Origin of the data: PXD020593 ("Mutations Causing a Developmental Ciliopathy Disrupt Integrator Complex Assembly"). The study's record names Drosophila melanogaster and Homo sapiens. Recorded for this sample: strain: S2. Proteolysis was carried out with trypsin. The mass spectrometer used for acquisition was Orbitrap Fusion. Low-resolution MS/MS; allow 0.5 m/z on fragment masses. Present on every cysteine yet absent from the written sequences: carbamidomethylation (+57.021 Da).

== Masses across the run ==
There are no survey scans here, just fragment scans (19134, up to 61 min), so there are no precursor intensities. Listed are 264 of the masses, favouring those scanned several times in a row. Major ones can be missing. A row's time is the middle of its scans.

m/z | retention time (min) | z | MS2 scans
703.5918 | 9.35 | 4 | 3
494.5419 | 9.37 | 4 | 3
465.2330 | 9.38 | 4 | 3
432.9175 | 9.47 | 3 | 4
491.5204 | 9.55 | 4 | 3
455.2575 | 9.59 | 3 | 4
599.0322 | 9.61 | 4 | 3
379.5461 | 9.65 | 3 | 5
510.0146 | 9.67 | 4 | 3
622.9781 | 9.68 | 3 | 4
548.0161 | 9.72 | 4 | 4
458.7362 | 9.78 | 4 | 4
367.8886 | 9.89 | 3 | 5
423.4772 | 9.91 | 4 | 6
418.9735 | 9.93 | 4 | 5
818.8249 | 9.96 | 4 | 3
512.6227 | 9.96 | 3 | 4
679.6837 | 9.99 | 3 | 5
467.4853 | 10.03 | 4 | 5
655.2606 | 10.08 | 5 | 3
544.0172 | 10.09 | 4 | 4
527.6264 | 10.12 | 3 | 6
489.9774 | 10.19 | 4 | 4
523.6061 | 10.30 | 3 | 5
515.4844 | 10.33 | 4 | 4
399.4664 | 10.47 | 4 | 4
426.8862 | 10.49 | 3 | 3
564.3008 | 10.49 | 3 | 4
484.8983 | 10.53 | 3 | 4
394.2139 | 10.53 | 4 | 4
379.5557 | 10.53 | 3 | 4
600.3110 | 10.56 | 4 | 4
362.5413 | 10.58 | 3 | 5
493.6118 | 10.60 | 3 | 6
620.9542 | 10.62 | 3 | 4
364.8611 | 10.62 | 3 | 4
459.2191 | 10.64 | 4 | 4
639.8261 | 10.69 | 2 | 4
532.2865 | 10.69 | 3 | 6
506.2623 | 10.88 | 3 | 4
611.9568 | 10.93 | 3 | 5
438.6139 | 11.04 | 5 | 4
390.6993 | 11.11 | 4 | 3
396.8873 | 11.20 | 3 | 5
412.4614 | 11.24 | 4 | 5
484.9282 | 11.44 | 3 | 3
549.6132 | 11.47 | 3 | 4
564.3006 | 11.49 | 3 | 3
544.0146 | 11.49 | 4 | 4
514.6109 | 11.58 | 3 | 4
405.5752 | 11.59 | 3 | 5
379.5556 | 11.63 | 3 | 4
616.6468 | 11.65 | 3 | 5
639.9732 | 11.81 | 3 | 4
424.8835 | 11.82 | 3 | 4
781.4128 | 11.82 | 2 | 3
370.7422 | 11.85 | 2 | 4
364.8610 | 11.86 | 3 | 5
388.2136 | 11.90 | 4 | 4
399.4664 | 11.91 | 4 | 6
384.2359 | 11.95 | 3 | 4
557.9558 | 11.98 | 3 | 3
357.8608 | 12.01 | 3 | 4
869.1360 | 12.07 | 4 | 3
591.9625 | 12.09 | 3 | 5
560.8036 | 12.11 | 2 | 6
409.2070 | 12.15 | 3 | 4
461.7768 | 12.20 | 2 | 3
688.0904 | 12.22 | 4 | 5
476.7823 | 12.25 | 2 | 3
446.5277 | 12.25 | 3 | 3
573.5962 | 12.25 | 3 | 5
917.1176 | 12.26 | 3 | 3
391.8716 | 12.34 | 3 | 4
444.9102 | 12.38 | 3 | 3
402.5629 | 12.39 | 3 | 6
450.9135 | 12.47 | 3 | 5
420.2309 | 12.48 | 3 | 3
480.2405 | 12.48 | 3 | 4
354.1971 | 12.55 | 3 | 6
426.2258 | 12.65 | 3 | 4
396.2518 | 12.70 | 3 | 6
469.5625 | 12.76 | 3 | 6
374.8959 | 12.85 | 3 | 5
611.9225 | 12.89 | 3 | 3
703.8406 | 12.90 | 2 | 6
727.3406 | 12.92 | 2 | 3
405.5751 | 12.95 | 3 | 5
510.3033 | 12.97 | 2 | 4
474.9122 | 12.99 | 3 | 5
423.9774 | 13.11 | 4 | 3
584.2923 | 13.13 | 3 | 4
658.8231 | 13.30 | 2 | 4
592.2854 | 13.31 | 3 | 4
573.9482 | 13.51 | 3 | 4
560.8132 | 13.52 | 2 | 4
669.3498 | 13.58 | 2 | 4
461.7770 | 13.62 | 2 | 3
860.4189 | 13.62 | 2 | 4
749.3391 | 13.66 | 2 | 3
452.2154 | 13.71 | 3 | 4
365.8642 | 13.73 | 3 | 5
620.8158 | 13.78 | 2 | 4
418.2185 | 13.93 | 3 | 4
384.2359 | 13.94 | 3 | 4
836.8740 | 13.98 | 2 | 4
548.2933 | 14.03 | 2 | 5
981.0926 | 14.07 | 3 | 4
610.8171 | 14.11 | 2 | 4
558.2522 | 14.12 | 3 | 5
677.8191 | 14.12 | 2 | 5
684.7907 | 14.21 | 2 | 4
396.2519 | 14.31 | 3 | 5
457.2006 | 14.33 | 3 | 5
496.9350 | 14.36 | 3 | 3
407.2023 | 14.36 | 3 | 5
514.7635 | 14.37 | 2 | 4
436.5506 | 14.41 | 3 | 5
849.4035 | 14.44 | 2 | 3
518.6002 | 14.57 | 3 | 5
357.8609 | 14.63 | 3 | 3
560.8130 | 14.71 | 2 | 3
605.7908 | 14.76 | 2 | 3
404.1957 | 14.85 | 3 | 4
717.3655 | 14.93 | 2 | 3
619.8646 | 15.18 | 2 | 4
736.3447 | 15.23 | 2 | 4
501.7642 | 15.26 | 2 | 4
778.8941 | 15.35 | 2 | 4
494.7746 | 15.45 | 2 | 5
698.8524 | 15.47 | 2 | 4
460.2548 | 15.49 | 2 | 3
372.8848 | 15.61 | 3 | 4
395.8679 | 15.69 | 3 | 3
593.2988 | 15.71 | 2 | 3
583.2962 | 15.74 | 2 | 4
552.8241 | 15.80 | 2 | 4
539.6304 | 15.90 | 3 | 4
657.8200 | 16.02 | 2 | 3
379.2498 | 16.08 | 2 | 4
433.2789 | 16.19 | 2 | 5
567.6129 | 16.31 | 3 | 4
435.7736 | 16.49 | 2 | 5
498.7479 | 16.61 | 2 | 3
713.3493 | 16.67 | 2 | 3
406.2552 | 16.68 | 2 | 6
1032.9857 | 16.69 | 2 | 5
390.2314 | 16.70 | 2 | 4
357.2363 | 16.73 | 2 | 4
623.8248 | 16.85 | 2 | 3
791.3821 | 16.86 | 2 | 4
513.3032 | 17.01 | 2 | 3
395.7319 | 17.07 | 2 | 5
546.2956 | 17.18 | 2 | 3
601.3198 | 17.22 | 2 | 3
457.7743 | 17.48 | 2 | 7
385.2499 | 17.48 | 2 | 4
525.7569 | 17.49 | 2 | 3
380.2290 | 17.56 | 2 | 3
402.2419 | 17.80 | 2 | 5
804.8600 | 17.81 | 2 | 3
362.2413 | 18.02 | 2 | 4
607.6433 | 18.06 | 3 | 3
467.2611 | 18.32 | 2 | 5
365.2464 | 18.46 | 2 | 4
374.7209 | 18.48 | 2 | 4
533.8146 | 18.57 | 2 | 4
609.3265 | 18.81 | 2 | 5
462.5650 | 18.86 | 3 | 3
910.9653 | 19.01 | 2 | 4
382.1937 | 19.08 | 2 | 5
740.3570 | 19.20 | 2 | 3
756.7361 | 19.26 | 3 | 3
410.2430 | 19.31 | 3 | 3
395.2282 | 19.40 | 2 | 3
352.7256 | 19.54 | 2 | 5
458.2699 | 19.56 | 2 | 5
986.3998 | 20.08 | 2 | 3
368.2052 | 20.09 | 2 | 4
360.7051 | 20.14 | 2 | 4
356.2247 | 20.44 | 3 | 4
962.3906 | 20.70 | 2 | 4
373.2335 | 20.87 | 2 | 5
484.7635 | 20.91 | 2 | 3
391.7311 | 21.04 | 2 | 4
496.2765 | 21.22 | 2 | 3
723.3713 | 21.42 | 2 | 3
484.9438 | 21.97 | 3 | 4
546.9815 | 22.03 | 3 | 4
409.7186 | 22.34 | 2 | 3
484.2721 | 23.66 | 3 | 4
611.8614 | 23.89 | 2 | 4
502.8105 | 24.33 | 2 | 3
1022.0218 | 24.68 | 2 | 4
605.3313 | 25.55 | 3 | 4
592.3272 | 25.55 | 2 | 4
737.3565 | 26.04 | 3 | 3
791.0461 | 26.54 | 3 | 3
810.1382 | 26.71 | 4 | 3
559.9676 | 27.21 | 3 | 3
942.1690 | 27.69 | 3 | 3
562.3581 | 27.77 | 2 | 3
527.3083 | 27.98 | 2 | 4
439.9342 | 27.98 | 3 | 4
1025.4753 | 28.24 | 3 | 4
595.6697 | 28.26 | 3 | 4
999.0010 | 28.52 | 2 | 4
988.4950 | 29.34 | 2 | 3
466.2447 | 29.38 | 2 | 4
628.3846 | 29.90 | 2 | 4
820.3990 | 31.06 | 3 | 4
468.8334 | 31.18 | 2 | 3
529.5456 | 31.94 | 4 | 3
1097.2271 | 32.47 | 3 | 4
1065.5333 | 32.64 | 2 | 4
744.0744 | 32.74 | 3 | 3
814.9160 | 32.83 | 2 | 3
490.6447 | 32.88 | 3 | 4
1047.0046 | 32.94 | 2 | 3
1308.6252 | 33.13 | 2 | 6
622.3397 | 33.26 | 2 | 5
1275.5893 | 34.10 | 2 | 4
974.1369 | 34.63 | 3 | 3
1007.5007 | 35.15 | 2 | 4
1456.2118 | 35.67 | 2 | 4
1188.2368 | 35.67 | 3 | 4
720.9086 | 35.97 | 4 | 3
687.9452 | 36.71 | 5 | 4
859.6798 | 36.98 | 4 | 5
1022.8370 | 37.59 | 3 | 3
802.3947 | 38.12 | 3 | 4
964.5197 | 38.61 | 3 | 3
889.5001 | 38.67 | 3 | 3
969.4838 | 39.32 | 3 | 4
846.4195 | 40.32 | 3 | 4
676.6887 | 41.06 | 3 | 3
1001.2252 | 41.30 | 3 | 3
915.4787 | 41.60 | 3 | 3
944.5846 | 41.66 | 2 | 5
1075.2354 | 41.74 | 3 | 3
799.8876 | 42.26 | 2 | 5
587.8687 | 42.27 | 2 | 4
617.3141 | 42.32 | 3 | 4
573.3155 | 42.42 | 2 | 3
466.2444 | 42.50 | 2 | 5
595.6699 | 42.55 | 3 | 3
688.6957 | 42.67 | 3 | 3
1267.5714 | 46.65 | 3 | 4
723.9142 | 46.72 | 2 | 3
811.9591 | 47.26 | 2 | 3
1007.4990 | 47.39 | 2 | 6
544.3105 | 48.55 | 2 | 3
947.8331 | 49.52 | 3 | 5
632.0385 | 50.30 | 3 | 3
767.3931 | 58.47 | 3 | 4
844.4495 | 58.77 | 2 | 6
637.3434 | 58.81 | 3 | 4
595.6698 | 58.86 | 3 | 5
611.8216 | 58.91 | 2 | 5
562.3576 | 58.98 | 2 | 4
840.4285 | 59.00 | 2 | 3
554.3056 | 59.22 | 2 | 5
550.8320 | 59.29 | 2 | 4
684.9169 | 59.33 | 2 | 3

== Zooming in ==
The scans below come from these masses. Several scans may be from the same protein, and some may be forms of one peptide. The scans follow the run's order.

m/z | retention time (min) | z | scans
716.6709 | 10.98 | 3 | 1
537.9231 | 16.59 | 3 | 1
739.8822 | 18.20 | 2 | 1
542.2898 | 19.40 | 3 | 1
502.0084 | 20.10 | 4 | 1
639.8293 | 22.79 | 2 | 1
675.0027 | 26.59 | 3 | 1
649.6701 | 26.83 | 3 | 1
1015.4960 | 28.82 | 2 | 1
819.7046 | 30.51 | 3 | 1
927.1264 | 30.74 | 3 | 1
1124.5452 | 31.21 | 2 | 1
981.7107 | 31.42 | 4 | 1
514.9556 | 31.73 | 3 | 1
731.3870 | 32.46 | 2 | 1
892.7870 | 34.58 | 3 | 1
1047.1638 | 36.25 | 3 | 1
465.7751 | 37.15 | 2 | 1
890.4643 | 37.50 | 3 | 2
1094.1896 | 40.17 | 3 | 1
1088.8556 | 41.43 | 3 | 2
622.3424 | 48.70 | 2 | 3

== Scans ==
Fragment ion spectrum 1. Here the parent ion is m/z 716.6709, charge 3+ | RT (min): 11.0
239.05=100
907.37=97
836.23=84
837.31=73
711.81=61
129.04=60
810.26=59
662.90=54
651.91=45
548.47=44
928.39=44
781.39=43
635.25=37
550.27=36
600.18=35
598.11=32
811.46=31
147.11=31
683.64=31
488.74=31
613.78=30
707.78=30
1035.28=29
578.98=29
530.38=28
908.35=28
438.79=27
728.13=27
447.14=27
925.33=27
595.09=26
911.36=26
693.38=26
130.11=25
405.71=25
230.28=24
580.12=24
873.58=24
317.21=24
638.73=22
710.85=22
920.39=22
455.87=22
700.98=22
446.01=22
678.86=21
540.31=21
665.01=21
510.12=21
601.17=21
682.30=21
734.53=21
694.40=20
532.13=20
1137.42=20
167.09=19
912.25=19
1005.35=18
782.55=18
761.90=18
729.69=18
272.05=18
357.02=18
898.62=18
Leading candidate: HTPSSSNVTTTQAGCSSQGIK 99%
Source protein: Nucleoprotein TPR (Mgtor, A1Z8P9)
Identified fragments: 239.05 b(2), 907.37 y(9), 836.23 y(8), 129.04 y(1)-H2O, 810.26 b(8), 147.11 y(1), 1035.28 y(10), 908.35 y(9) iso1, 911.36 b(9), 405.71 b(8)^2, 317.21 y(3), 510.12 b(5), 532.13 y(5), 912.25 b(9) iso1

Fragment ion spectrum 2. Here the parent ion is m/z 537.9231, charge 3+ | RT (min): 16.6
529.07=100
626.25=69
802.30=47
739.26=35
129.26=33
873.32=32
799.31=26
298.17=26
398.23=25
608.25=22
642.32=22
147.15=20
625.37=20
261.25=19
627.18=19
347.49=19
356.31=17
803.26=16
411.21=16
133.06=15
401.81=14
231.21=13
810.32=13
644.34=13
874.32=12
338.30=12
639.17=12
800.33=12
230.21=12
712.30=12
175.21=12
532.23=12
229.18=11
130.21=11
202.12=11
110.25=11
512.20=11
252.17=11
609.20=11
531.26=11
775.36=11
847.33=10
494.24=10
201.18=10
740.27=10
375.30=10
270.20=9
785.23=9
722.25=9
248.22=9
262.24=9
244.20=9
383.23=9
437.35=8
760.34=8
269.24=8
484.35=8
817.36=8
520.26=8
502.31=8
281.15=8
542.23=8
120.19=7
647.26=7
Leading candidate: CHLTNIACLMHNK 99%
Source protein: Cathepsin D (cathD, Q7K485)
Identified fragments: 529.07 y(4), 626.25 b(5), 802.30 y(6), 739.26 b(6), 129.26 y(1)-H2O, 873.32 y(7), 298.17 b(2), 398.23 y(3), 608.25 b(5)-H2O or b(10)^2, 642.32 y(5), 147.15 y(1), 261.25 y(2), 627.18 b(5) iso1, 803.26 y(6) iso1, 411.21 b(3), 133.06 a(1), 401.81 y(6)^2, 810.32 b(7), 874.32 y(7) iso1, 532.23 p-H2O^3, 110.25 imm H, 512.20 b(4), 494.24 b(4)-H2O or y(8)^2, 740.27 b(6) iso1, 383.23 a(3), 437.35 y(7)^2, 281.15 b(2)-NH3

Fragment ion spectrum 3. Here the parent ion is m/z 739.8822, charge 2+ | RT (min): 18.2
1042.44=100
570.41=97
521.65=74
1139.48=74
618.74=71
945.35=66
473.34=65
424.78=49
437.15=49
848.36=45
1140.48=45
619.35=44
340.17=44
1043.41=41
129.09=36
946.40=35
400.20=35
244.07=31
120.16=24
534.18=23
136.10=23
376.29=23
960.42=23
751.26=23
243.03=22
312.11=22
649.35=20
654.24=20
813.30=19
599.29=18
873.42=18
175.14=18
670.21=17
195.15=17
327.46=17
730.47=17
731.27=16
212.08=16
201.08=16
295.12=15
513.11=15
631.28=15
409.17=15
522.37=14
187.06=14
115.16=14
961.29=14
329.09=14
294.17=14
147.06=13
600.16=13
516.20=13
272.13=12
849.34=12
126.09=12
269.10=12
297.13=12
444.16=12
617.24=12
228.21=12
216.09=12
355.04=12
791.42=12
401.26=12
Leading candidate: AGGGPPPPPPPPMPGR 99%
Source protein: Protein diaphanous (dia, P48608)
Identified fragments: 1042.44 y(10), 570.41 y(11)^2, 521.65 y(10)^2, 1139.48 y(11), 618.74 y(12)^2, 945.35 y(9), 473.34 y(9)^2, 424.78 y(8)^2, 437.15 b(6), 848.36 y(8), 1140.48 y(11) iso1, 340.17 b(5), 1043.41 y(10) iso1, 129.09 b(2), 946.40 y(9) iso1, 534.18 b(7), 751.26 y(7), 243.03 b(4), 312.11 a(5) or y(3)-NH3, 654.24 y(6), 175.14 y(1), 631.28 b(8), 409.17 a(6), 329.09 y(3), 516.20 b(7)-H2O, 849.34 y(8) iso1

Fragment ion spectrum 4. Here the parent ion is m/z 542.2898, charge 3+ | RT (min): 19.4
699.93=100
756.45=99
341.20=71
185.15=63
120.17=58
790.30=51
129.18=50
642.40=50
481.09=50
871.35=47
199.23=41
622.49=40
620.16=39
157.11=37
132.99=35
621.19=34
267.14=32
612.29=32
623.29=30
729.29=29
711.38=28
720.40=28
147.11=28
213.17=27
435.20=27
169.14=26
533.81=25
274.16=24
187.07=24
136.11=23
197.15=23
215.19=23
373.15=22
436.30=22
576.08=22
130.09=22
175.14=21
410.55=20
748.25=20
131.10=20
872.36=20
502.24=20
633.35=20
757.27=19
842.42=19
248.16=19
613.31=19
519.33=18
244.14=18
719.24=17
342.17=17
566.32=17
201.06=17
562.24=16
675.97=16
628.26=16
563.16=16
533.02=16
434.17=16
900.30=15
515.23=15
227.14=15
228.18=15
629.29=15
Leading candidate: ILDEREIEEHLTK 99%
Source protein: Proteasome subunit alpha type-6 (Prosalpha1, Q9XZJ4)
Identified fragments: 699.93 y(11)^2, 129.18 y(1)-H2O, 642.40 y(10)^2, 199.23 a(2), 147.11 y(1), 435.20 y(7)^2 or b(7)^2, 248.16 y(2), 227.14 b(2)

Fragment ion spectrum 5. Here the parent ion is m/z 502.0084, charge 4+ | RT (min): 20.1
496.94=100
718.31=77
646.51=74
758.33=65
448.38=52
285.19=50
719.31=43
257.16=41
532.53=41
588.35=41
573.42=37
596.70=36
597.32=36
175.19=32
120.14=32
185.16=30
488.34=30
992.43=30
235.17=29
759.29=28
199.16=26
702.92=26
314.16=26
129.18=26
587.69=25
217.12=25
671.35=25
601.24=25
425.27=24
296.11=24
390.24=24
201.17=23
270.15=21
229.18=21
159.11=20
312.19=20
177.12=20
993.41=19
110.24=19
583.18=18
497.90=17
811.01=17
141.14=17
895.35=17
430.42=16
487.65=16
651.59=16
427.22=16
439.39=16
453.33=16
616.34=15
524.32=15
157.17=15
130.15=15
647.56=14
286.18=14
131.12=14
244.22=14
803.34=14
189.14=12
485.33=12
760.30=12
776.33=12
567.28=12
Leading candidate: ASEPSEIVEAPHSFVIHR 99%
Source protein: Protein Peter pan (ppan, Q9VDE5)
Identified fragments: 496.94 y(8)^2, 646.51 y(11)^2, 758.33 y(6), 448.38 y(7)^2, 532.53 y(9)^2, 573.42 y(15)^3, 596.70 y(10)^2, 175.19 y(1), 120.14 imm F, 992.43 y(8), 759.29 y(6) iso1, 702.92 y(12)^2, 671.35 y(5), 601.24 b(6), 425.27 y(3), 159.11 b(2), 312.19 y(2), 993.41 y(8) iso1, 583.18 b(6)-H2O, 811.01 y(14)^2, 895.35 y(7), 524.32 y(4)

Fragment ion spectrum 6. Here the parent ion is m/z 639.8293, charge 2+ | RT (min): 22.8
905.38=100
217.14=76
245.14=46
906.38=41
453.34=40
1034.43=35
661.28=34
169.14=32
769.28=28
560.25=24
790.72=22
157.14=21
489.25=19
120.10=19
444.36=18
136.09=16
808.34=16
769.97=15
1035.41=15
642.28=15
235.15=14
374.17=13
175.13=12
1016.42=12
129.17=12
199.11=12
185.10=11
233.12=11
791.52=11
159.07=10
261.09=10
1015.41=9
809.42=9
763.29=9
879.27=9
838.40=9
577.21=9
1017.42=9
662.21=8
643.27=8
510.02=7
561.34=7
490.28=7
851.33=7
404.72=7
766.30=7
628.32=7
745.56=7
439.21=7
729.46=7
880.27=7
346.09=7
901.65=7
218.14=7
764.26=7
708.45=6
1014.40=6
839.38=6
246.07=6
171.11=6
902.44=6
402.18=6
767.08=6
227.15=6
Leading candidate: IMEPFTASNLR 99%
Source protein: Protein Peter pan (ppan, Q9VDE5)
Identified fragments: 905.38 y(8), 217.14 a(2), 245.14 b(2), 906.38 y(8) iso1, 453.34 y(8)^2, 1034.43 y(9), 661.28 y(6), 560.25 y(5), 157.14 y(1)-H2O, 489.25 y(4), 120.10 imm F, 444.36 y(8)-H2O^2, 808.34 y(7), 1035.41 y(9) iso1, 374.17 b(3), 175.13 y(1), 1016.42 y(9)-H2O, 809.42 y(7) iso1, 1017.42 y(9)-H2O iso1, 662.21 y(6) iso1, 561.34 y(5) iso1, 490.28 y(4) iso1, 404.72 y(7)^2, 346.09 a(3), 402.18 y(3), 227.15 b(2)-H2O

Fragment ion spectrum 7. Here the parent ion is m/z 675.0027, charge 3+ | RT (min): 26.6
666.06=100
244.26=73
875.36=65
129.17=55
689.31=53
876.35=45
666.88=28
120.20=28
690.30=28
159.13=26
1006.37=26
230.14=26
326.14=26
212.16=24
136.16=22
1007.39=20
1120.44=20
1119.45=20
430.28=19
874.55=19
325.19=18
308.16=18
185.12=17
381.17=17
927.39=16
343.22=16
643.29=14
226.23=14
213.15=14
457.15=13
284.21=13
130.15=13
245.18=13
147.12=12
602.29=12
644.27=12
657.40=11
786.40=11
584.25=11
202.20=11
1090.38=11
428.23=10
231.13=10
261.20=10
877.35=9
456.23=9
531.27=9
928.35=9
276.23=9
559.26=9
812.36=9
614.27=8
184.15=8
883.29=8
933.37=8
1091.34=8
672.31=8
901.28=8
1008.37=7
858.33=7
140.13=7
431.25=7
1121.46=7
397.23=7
Leading candidate: KFPDALNFYDDLSHVNK 99%
Source protein: Protein diaphanous (dia, P48608)
Identified fragments: 129.17 y(1)-H2O, 120.20 imm F, 136.16 imm Y, 874.55 y(15)^2, 927.39 y(8), 343.22 y(3)-NH3, 147.12 y(1), 786.40 b(7), 584.25 y(5), 1090.38 y(9), 261.20 y(2), 531.27 a(5), 928.35 y(8) iso1, 276.23 b(2), 559.26 b(5), 812.36 y(7), 933.37 b(8), 1091.34 y(9) iso1, 672.31 b(6)

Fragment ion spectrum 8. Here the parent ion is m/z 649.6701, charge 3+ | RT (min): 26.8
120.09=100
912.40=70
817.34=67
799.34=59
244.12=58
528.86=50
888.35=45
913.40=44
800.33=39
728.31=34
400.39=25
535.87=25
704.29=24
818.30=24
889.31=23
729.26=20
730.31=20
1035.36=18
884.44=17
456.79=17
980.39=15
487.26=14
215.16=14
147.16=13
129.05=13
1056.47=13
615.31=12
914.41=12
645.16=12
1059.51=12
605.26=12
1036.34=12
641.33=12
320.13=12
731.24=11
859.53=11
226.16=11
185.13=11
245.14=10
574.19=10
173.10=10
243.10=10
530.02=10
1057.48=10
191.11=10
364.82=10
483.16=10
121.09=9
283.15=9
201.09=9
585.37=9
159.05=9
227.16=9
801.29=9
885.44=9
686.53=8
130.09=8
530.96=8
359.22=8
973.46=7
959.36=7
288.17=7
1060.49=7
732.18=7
Leading candidate: FRPIVDALFASDQQDPK 99%
Source protein: Protein diaphanous (dia, P48608)
Identified fragments: 120.09 imm F, 912.40 b(8), 817.34 y(7), 799.34 b(7), 244.12 y(2), 888.35 y(8), 913.40 b(8) iso1, 800.33 b(7) iso1, 728.31 b(6), 400.39 b(7)^2, 818.30 y(7) iso1, 889.31 y(8) iso1, 729.26 b(6) iso1, 1035.36 y(9), 456.79 b(8)^2, 487.26 y(4), 147.16 y(1), 129.05 y(1)-H2O, 615.31 y(5), 1059.51 b(9), 1036.34 y(9) iso1, 226.16 y(2)-H2O, 364.82 b(6)^2, 201.09 b(3)^2, 585.37 a(5), 359.22 y(3), 1060.49 b(9) iso1

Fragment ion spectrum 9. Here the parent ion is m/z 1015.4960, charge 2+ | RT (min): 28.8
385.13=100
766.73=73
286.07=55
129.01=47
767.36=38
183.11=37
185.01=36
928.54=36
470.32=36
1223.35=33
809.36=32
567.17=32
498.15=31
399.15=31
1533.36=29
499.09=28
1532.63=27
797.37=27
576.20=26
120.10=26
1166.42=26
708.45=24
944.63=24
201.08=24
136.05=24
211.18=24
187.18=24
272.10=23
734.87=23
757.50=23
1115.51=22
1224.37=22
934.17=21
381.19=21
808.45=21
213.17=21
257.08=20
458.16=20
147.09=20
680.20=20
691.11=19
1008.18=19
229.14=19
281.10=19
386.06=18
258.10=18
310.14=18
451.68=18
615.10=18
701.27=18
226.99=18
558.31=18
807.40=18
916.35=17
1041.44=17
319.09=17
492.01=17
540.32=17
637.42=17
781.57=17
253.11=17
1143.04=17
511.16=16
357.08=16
Leading candidate: VIDGLPLVGTMQDDEQSGR 99%
Source protein: CG7359 (CG7359, A0A3Q7YTS9)
Identified fragments: 385.13 b(4), 766.73 y(14)^2, 185.01 a(2), 470.32 a(5), 1223.35 y(11), 498.15 b(5), 1532.63 y(14), 576.20 y(5), 1166.42 y(10), 708.45 b(7), 1224.37 y(11) iso1, 934.17 y(8), 213.17 b(2), 691.11 y(6), 386.06 b(4) iso1, 310.14 b(3)-H2O, 807.40 b(8), 916.35 y(8)-H2O, 319.09 y(3), 357.08 a(4)

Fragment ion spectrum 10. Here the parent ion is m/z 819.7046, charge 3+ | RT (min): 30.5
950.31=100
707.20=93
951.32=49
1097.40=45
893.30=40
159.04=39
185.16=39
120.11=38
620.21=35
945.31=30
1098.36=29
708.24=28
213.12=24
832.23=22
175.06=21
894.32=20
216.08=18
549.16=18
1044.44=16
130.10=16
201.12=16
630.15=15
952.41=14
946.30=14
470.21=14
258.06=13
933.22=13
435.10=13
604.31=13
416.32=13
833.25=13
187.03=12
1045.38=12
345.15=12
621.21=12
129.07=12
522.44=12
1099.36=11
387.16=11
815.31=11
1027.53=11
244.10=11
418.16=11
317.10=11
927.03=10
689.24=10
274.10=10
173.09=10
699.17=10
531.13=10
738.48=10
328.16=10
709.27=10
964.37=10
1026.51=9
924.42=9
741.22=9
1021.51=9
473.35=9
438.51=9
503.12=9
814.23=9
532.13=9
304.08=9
Leading candidate: LVDSPCCIVTSQFGWSANMER 99%
Source protein: Heat shock protein 83 (Hsp83, P02828)
Identified fragments: 950.31 y(8), 707.20 y(6), 951.32 y(8) iso1, 1097.40 y(9), 893.30 y(7), 159.04 imm W, 185.16 a(2), 120.11 imm F, 620.21 y(5), 945.31 b(8), 1098.36 y(9) iso1, 708.24 y(6) iso1, 213.12 b(2), 832.23 b(7), 175.06 y(1), 894.32 y(7) iso1, 549.16 y(4), 1044.44 b(9), 946.30 b(8) iso1, 435.10 y(3), 833.25 b(7) iso1, 1045.38 b(9) iso1, 621.21 y(5) iso1, 387.16 a(4), 689.24 y(6)-H2O, 531.13 y(4)-H2O, 328.16 b(3), 814.23 b(7)-H2O, 304.08 y(2)

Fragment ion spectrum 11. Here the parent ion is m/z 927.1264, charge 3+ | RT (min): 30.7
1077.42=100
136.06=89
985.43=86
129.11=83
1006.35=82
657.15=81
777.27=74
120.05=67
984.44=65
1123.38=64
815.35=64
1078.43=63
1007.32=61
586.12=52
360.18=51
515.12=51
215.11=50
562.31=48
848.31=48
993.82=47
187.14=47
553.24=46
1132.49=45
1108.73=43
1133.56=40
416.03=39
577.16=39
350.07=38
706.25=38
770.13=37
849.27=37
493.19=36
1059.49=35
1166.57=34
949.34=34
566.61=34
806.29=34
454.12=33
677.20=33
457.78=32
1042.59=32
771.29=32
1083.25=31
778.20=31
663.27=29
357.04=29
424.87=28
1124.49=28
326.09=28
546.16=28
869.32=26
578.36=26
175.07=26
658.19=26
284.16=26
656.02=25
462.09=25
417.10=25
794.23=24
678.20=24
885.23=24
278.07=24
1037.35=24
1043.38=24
Leading candidate: LTYADMVQDIKPDIVAGTAACEEIR 99%
Source protein: Protein diaphanous (dia, P48608)
Identified fragments: 1077.42 y(10), 136.06 imm Y, 1006.35 y(9), 777.27 y(6), 815.35 y(15)^2, 1078.43 y(10) iso1, 1007.32 y(9) iso1, 215.11 b(2), 848.31 y(7), 993.82 y(18)^2, 187.14 a(2), 1132.49 b(10)-H2O, 1108.73 y(20)^2, 1133.56 b(10)-H2O iso1, 350.07 a(3), 706.25 y(5), 1166.57 y(21)^2, 949.34 y(8), 677.20 b(6)-H2O, 778.20 y(6) iso1, 424.87 y(7)^2, 546.16 y(4) or b(5)-H2O, 175.07 y(1), 794.23 b(7), 1037.35 b(9)

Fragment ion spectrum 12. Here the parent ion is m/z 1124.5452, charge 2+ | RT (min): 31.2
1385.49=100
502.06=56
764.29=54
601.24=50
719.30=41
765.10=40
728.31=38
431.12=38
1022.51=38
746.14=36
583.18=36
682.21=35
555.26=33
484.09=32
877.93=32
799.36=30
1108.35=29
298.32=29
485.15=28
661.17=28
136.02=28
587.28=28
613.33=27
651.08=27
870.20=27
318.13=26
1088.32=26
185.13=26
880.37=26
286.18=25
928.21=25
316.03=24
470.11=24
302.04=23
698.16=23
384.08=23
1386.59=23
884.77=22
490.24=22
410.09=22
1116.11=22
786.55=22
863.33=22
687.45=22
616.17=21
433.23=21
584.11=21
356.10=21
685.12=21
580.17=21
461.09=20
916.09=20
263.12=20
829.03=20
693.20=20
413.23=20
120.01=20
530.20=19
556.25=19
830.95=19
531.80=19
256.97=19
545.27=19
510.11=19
Leading candidate: ALTTDVYVPAEFAACEYSLK 99%
Source protein: Protein maelstrom (mael, Q9VNS0)
Identified fragments: 1385.49 y(12), 502.06 b(5), 764.29 b(7), 601.24 b(6), 746.14 b(7)-H2O, 583.18 b(6)-H2O, 484.09 b(5)-H2O, 799.36 y(6), 136.02 imm Y, 870.20 y(7), 1088.32 y(9), 185.13 b(2), 286.18 b(3), 1386.59 y(12) iso1, 863.33 b(8), 693.20 y(12)^2, 120.01 imm F, 510.11 y(4)

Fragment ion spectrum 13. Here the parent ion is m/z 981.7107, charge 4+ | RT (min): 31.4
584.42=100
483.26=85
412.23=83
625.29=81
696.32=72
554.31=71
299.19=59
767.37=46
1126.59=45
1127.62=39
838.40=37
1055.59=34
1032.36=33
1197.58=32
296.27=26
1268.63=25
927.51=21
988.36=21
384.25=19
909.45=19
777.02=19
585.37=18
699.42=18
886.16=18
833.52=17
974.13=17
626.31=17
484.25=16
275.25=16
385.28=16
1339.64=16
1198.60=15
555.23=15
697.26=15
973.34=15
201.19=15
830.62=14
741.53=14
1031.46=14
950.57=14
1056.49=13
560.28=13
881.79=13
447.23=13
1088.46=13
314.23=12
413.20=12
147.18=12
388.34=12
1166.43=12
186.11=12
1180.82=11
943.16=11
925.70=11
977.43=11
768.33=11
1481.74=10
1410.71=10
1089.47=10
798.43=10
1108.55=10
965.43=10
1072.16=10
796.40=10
Leading candidate: LSLACGGTAMNSFDDLQEEHLGYAGVVYEHVLGENK 99%
Source protein: Chaperonin containing TCP1 subunit 6 (CCT6, Q9VXQ5)
Identified fragments: 584.42 b(6)-H2O, 1055.59 y(28)^3, 296.27 b(3)-H2O, 1268.63 y(11)-H2O, 988.36 y(26)^3, 585.37 b(6)-H2O iso1, 201.19 b(2), 560.28 y(5), 447.23 y(4), 1088.46 y(9), 314.23 b(3), 147.18 y(1), 1180.82 y(32)^3, 943.16 y(17)^2, 925.70 y(8), 977.43 p-H2O^4, 1481.74 y(26)^2, 1089.47 y(9) iso1, 1108.55 y(30)^3, 1072.16 y(19)^2, 796.40 y(7)

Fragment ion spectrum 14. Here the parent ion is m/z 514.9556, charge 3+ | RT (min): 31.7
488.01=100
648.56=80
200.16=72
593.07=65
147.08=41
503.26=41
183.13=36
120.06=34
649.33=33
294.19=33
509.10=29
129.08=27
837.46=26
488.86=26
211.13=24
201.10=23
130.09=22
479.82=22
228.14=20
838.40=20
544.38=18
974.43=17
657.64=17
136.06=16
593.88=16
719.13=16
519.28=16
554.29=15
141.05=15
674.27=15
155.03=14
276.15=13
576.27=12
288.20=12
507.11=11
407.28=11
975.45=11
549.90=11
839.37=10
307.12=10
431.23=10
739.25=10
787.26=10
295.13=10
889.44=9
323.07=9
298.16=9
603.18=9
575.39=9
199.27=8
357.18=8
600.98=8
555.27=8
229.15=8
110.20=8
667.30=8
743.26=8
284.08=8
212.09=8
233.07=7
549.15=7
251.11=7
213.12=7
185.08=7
Leading candidate: QTLLHYLADLVEK 99%
Source protein: Protein diaphanous (dia, P48608)
Identified fragments: 488.01 y(4), 593.07 b(5), 147.08 y(1), 509.10 p-H2O^3, 488.86 y(4) iso1, 544.38 y(9)^2, 657.64 y(11)^2, 136.06 imm Y, 593.88 b(5) iso1, 519.28 b(9)-H2O^2, 674.27 y(6), 276.15 y(2), 787.26 y(7), 603.18 y(5), 600.98 y(10)^2

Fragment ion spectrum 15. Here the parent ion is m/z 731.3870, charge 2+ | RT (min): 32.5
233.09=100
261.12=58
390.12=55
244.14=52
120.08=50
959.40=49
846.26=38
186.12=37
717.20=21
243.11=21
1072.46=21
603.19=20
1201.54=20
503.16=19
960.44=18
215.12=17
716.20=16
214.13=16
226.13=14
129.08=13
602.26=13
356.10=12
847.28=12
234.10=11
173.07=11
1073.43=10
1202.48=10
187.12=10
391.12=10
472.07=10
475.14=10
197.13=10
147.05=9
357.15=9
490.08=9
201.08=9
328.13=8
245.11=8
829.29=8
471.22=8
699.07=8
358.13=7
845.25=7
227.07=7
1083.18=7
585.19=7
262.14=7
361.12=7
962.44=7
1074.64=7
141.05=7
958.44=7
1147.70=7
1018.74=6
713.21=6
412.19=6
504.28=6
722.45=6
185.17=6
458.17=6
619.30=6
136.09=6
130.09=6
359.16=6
Leading candidate: FLEIIEDMNIPK 99%
Source protein: Protein diaphanous (dia, P48608)
Identified fragments: 233.09 a(2), 261.12 b(2), 390.12 b(3), 244.14 y(2), 959.40 y(8), 846.26 y(7), 717.20 y(6), 243.11 b(2)-H2O, 1072.46 y(9), 1201.54 y(10), 503.16 b(4), 960.44 y(8) iso1, 226.13 y(2)-H2O, 129.08 y(1)-H2O, 602.26 y(5), 847.28 y(7) iso1, 1073.43 y(9) iso1, 1202.48 y(10) iso1, 391.12 b(3) iso1, 475.14 a(4), 147.05 y(1), 357.15 y(3), 829.29 y(7)-NH3, 471.22 y(4), 585.19 y(5)-NH3, 504.28 b(4) iso1, 722.45 p-H2O^2

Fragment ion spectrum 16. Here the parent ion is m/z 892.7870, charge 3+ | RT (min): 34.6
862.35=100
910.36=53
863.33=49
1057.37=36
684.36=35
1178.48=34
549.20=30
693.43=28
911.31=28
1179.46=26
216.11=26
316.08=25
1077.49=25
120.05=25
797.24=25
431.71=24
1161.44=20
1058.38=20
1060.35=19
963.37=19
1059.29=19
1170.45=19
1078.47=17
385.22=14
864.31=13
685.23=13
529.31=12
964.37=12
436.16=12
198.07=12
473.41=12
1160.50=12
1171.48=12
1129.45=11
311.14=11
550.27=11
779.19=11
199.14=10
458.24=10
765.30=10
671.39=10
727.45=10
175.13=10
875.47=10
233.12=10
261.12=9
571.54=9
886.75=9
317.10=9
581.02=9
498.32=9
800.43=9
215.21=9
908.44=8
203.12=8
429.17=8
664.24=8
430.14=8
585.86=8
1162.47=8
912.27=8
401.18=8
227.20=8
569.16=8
Leading candidate: DLACHSLIFINTLTNTPTDLNFR 99%
Source protein: Protein diaphanous (dia, P48608)
Identified fragments: 862.35 y(7), 910.36 b(8), 863.33 y(7) iso1, 1057.37 b(9), 684.36 b(12)-H2O^2 or b(6), 1178.48 y(10), 549.20 y(4), 693.43 b(12)^2, 911.31 b(8) iso1, 1179.46 y(10) iso1, 1077.49 y(9), 120.05 imm F, 797.24 b(7), 431.71 y(7)^2, 1161.44 y(10)-NH3, 1058.38 b(9) iso1, 963.37 y(8), 1170.45 b(10), 1078.47 y(9) iso1, 529.31 b(9)^2, 964.37 y(8) iso1, 436.16 y(3), 1160.50 y(10)-H2O, 1171.48 b(10) iso1, 550.27 y(4) iso1, 779.19 b(7)-H2O, 765.30 y(6), 175.13 y(1), 886.75 p-H2O^3, 800.43 b(14)^2, 664.24 y(5), 585.86 b(10)^2, 1162.47 y(10)-NH3 iso1, 569.16 a(5)

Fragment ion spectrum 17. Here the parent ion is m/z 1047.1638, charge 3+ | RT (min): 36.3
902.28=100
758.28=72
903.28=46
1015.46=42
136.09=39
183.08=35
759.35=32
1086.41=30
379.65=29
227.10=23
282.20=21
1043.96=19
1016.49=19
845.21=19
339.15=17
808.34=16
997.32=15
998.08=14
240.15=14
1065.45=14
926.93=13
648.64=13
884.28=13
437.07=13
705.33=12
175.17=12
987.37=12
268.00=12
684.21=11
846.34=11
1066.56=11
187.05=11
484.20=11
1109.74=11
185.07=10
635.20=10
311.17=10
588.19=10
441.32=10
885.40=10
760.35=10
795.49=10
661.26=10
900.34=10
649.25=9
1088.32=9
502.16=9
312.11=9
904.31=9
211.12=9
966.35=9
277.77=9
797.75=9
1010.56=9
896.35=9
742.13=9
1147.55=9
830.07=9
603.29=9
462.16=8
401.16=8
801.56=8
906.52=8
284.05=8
Leading candidate: DVPEPLSNYMDAQYYGPIAIGSPPQNFR 99%
Source protein: Cathepsin D (cathD, Q7K485)
Identified fragments: 902.28 y(8), 758.28 y(6), 903.28 y(8) iso1, 1015.46 y(9), 136.09 imm Y, 759.35 y(6) iso1, 1086.41 y(10), 379.65 y(6)^2, 1016.49 y(9) iso1, 845.21 y(7), 884.28 y(8)-H2O, 987.37 a(9), 846.34 y(7) iso1, 187.05 a(2), 661.26 y(5), 284.05 a(3)

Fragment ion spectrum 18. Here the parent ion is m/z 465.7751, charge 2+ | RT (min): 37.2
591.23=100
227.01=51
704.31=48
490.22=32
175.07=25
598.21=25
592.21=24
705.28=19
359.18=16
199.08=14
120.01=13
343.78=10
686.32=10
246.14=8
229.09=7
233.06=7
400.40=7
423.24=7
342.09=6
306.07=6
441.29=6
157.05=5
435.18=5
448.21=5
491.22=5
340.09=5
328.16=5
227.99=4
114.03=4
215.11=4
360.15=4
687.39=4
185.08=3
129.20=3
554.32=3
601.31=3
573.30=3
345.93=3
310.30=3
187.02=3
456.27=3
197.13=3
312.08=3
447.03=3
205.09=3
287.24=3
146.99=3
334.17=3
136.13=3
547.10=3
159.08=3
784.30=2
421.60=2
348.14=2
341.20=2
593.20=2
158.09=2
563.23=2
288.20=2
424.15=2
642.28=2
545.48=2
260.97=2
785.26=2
Leading candidate: (+42.01)-ALLTMIAR 99%
Source protein: CG7359 (CG7359, A0A3Q7YTS9)
Identified fragments: 591.23 y(5), 227.01 b(2), 704.31 y(6), 490.22 y(4), 175.07 y(1), 592.21 y(5) iso1, 705.28 y(6) iso1, 359.18 y(3), 199.08 a(2), 343.78 y(6)-H2O^2, 686.32 y(6)-H2O, 246.14 y(2), 229.09 y(2)-NH3, 423.24 b(4)-H2O, 441.29 b(4), 157.05 y(1)-H2O, 491.22 y(4) iso1, 340.09 b(3), 114.03 b(1), 360.15 y(3) iso1, 554.32 b(5)-H2O, 573.30 y(5)-H2O, 312.08 a(3), 424.15 b(4)-H2O iso1

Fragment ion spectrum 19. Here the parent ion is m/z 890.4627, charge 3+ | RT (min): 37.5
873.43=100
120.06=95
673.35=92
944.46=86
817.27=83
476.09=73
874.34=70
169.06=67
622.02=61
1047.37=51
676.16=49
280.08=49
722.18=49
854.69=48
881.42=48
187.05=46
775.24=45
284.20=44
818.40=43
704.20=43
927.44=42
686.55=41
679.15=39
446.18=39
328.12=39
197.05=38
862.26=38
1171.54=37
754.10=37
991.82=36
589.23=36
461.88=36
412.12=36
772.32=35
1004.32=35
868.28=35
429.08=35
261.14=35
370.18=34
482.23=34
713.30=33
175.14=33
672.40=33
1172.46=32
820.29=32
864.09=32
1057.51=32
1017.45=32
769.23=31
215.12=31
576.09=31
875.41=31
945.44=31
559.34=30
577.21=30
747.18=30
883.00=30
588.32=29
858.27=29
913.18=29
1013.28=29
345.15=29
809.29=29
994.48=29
Leading candidate: LM(+15.99)ATTFQNMFPSINLATVNIGTIR 95%
Source protein: Protein Peter pan (ppan, Q9VDE5)
Identified fragments: 873.43 y(8), 120.06 imm F, 673.35 y(6), 944.46 y(9), 874.34 y(8) iso1, 686.55 y(13)^2, 446.18 y(4), 1171.54 y(11), 772.32 y(7), 261.14 b(2), 175.14 y(1), 1172.46 y(11) iso1, 1057.51 y(10), 945.44 y(9) iso1, 559.34 y(5), 809.29 b(7)

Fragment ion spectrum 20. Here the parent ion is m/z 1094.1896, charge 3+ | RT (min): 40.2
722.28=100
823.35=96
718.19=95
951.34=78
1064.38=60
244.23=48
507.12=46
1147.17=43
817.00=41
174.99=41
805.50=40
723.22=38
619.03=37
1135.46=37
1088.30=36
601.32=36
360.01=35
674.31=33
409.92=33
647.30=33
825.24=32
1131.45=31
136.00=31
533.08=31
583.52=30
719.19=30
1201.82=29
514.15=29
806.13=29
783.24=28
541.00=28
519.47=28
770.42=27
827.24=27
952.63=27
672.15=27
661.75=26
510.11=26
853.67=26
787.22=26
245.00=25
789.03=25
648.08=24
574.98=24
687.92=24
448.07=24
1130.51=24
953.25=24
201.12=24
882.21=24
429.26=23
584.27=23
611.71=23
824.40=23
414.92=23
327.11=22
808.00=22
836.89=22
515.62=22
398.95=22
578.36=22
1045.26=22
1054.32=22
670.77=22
Leading candidate: AVVDM(+15.99)DAPQTQEGVMDSLLEALQTGSAFGQR 90%
Source protein: Protein diaphanous (dia, P48608)
Identified fragments: 722.28 y(7), 823.35 y(8), 718.19 b(7), 951.34 y(9), 1064.38 y(10), 507.12 y(4), 174.99 y(1), 723.22 y(7) iso1, 1135.46 y(11), 1088.30 p-H2O^3, 360.01 y(3), 647.30 b(6), 719.19 b(7) iso1, 514.15 b(5)-H2O, 787.22 a(8), 824.40 y(8) iso1

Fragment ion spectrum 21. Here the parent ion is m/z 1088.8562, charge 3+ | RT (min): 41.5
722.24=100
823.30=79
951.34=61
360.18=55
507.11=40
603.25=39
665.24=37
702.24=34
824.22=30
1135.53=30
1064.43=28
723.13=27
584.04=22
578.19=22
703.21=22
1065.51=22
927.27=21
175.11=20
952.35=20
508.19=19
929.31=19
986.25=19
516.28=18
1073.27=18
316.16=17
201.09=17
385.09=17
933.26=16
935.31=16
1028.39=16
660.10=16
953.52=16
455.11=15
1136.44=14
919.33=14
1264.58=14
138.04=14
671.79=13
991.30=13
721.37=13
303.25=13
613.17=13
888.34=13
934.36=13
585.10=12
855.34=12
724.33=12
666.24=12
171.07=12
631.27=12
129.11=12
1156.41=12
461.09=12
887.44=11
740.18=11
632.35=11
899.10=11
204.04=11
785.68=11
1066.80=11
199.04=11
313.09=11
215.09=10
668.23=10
Against scan 20, this peptide measures about 16.00 Da lighter. Shared peaks include that scan's y(1), y(3), y(4), y(7), y(8), y(9), y(10) and y(11). Moved by the same mass: that scan's b(6) to 631.27, b(7) to 702.24.
Leading candidate: AVVDMDAPQTQEGVMDSLLEALQTGSAFGQR 99%
Source protein: Protein diaphanous (dia, P48608)
Identified fragments: 722.24 y(7), 823.30 y(8), 951.34 y(9), 360.18 y(3), 507.11 y(4), 665.24 y(6), 702.24 b(7), 824.22 y(8) iso1, 1135.53 y(11), 1064.43 y(10), 723.13 y(7) iso1, 578.19 y(5), 927.27 b(9), 175.11 y(1), 952.35 y(9) iso1, 516.28 b(5), 385.09 b(4), 935.31 b(18)-H2O^2, 1028.39 b(10), 1136.44 y(11) iso1, 1264.58 y(12), 613.17 b(6)-H2O, 666.24 y(6) iso1, 171.07 b(2), 631.27 b(6), 1156.41 b(11)

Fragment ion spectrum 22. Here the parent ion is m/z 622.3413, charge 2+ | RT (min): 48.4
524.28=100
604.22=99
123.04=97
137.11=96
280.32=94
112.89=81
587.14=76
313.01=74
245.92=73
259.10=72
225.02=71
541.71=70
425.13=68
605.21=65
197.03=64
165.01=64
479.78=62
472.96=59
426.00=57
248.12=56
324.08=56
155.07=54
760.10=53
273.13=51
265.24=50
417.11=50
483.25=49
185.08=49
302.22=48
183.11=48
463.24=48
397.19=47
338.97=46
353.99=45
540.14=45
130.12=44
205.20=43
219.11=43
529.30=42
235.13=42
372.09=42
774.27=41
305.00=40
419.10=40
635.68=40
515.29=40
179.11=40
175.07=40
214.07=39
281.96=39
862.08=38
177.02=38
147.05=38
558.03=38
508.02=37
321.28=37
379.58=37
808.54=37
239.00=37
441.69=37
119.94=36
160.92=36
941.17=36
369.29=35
Leading candidate: no reliable match

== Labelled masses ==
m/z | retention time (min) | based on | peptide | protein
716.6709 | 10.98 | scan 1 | HTPSSSNVTTTQAGCSSQGIK | Mgtor
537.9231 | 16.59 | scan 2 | CHLTNIACLMHNK | cathD
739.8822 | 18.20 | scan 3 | AGGGPPPPPPPPMPGR | dia
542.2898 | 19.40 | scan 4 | ILDEREIEEHLTK | Prosalpha1
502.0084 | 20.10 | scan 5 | ASEPSEIVEAPHSFVIHR | ppan
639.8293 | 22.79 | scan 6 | IMEPFTASNLR | ppan
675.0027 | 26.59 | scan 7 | KFPDALNFYDDLSHVNK | dia
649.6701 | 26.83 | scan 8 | FRPIVDALFASDQQDPK | dia
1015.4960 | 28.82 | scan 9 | VIDGLPLVGTMQDDEQSGR | CG7359 (A0A3Q7YTS9)
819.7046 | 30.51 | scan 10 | LVDSPCCIVTSQFGWSANMER | Hsp83
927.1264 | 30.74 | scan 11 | LTYADMVQDIKPDIVAGTAACEEIR | dia
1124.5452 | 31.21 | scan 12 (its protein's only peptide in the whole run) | ALTTDVYVPAEFAACEYSLK | mael (rests on one peptide)
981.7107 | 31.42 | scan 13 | LSLACGGTAMNSFDDLQEEHLGYAGVVYEHVLGENK | CCT6
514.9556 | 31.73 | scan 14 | QTLLHYLADLVEK | dia
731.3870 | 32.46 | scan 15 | FLEIIEDMNIPK | dia
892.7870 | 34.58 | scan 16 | DLACHSLIFINTLTNTPTDLNFR | dia
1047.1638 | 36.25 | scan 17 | DVPEPLSNYMDAQYYGPIAIGSPPQNFR | cathD
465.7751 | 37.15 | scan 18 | (+42.01)-ALLTMIAR | CG7359 (A0A3Q7YTS9)
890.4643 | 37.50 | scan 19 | LM(+15.99)ATTFQNMFPSINLATVNIGTIR | ppan
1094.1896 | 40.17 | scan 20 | AVVDM(+15.99)DAPQTQEGVMDSLLEALQTGSAFGQR | dia
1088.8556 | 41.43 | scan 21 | AVVDMDAPQTQEGVMDSLLEALQTGSAFGQR | dia
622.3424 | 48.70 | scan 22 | not assigned | -

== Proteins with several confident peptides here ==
- Scans 2 and 17: 2 peptides of Cathepsin D (cathD, Q7K485). These scans cover residues 60-87 and 104-116 of its 392 residues.
- Scans 3, 7, 8, 11, 14, 15, 16, 20 and 21: 8 peptides of Protein diaphanous (dia, P48608). These scans cover residues 71-82, 269-285, 287-309, 535-550, 774-798, 847-876 and 1015-1045 of its 1091 residues.
- Scans 5, 6 and 19: 3 peptides of Protein Peter pan (ppan, Q9VDE5). These scans cover residues 18-35, 52-62 and 154-177 of its 460 residues.
- Scans 9 and 18: 2 peptides of CG7359 (CG7359, A0A3Q7YTS9). These scans cover residues 2-28 of its 150 residues.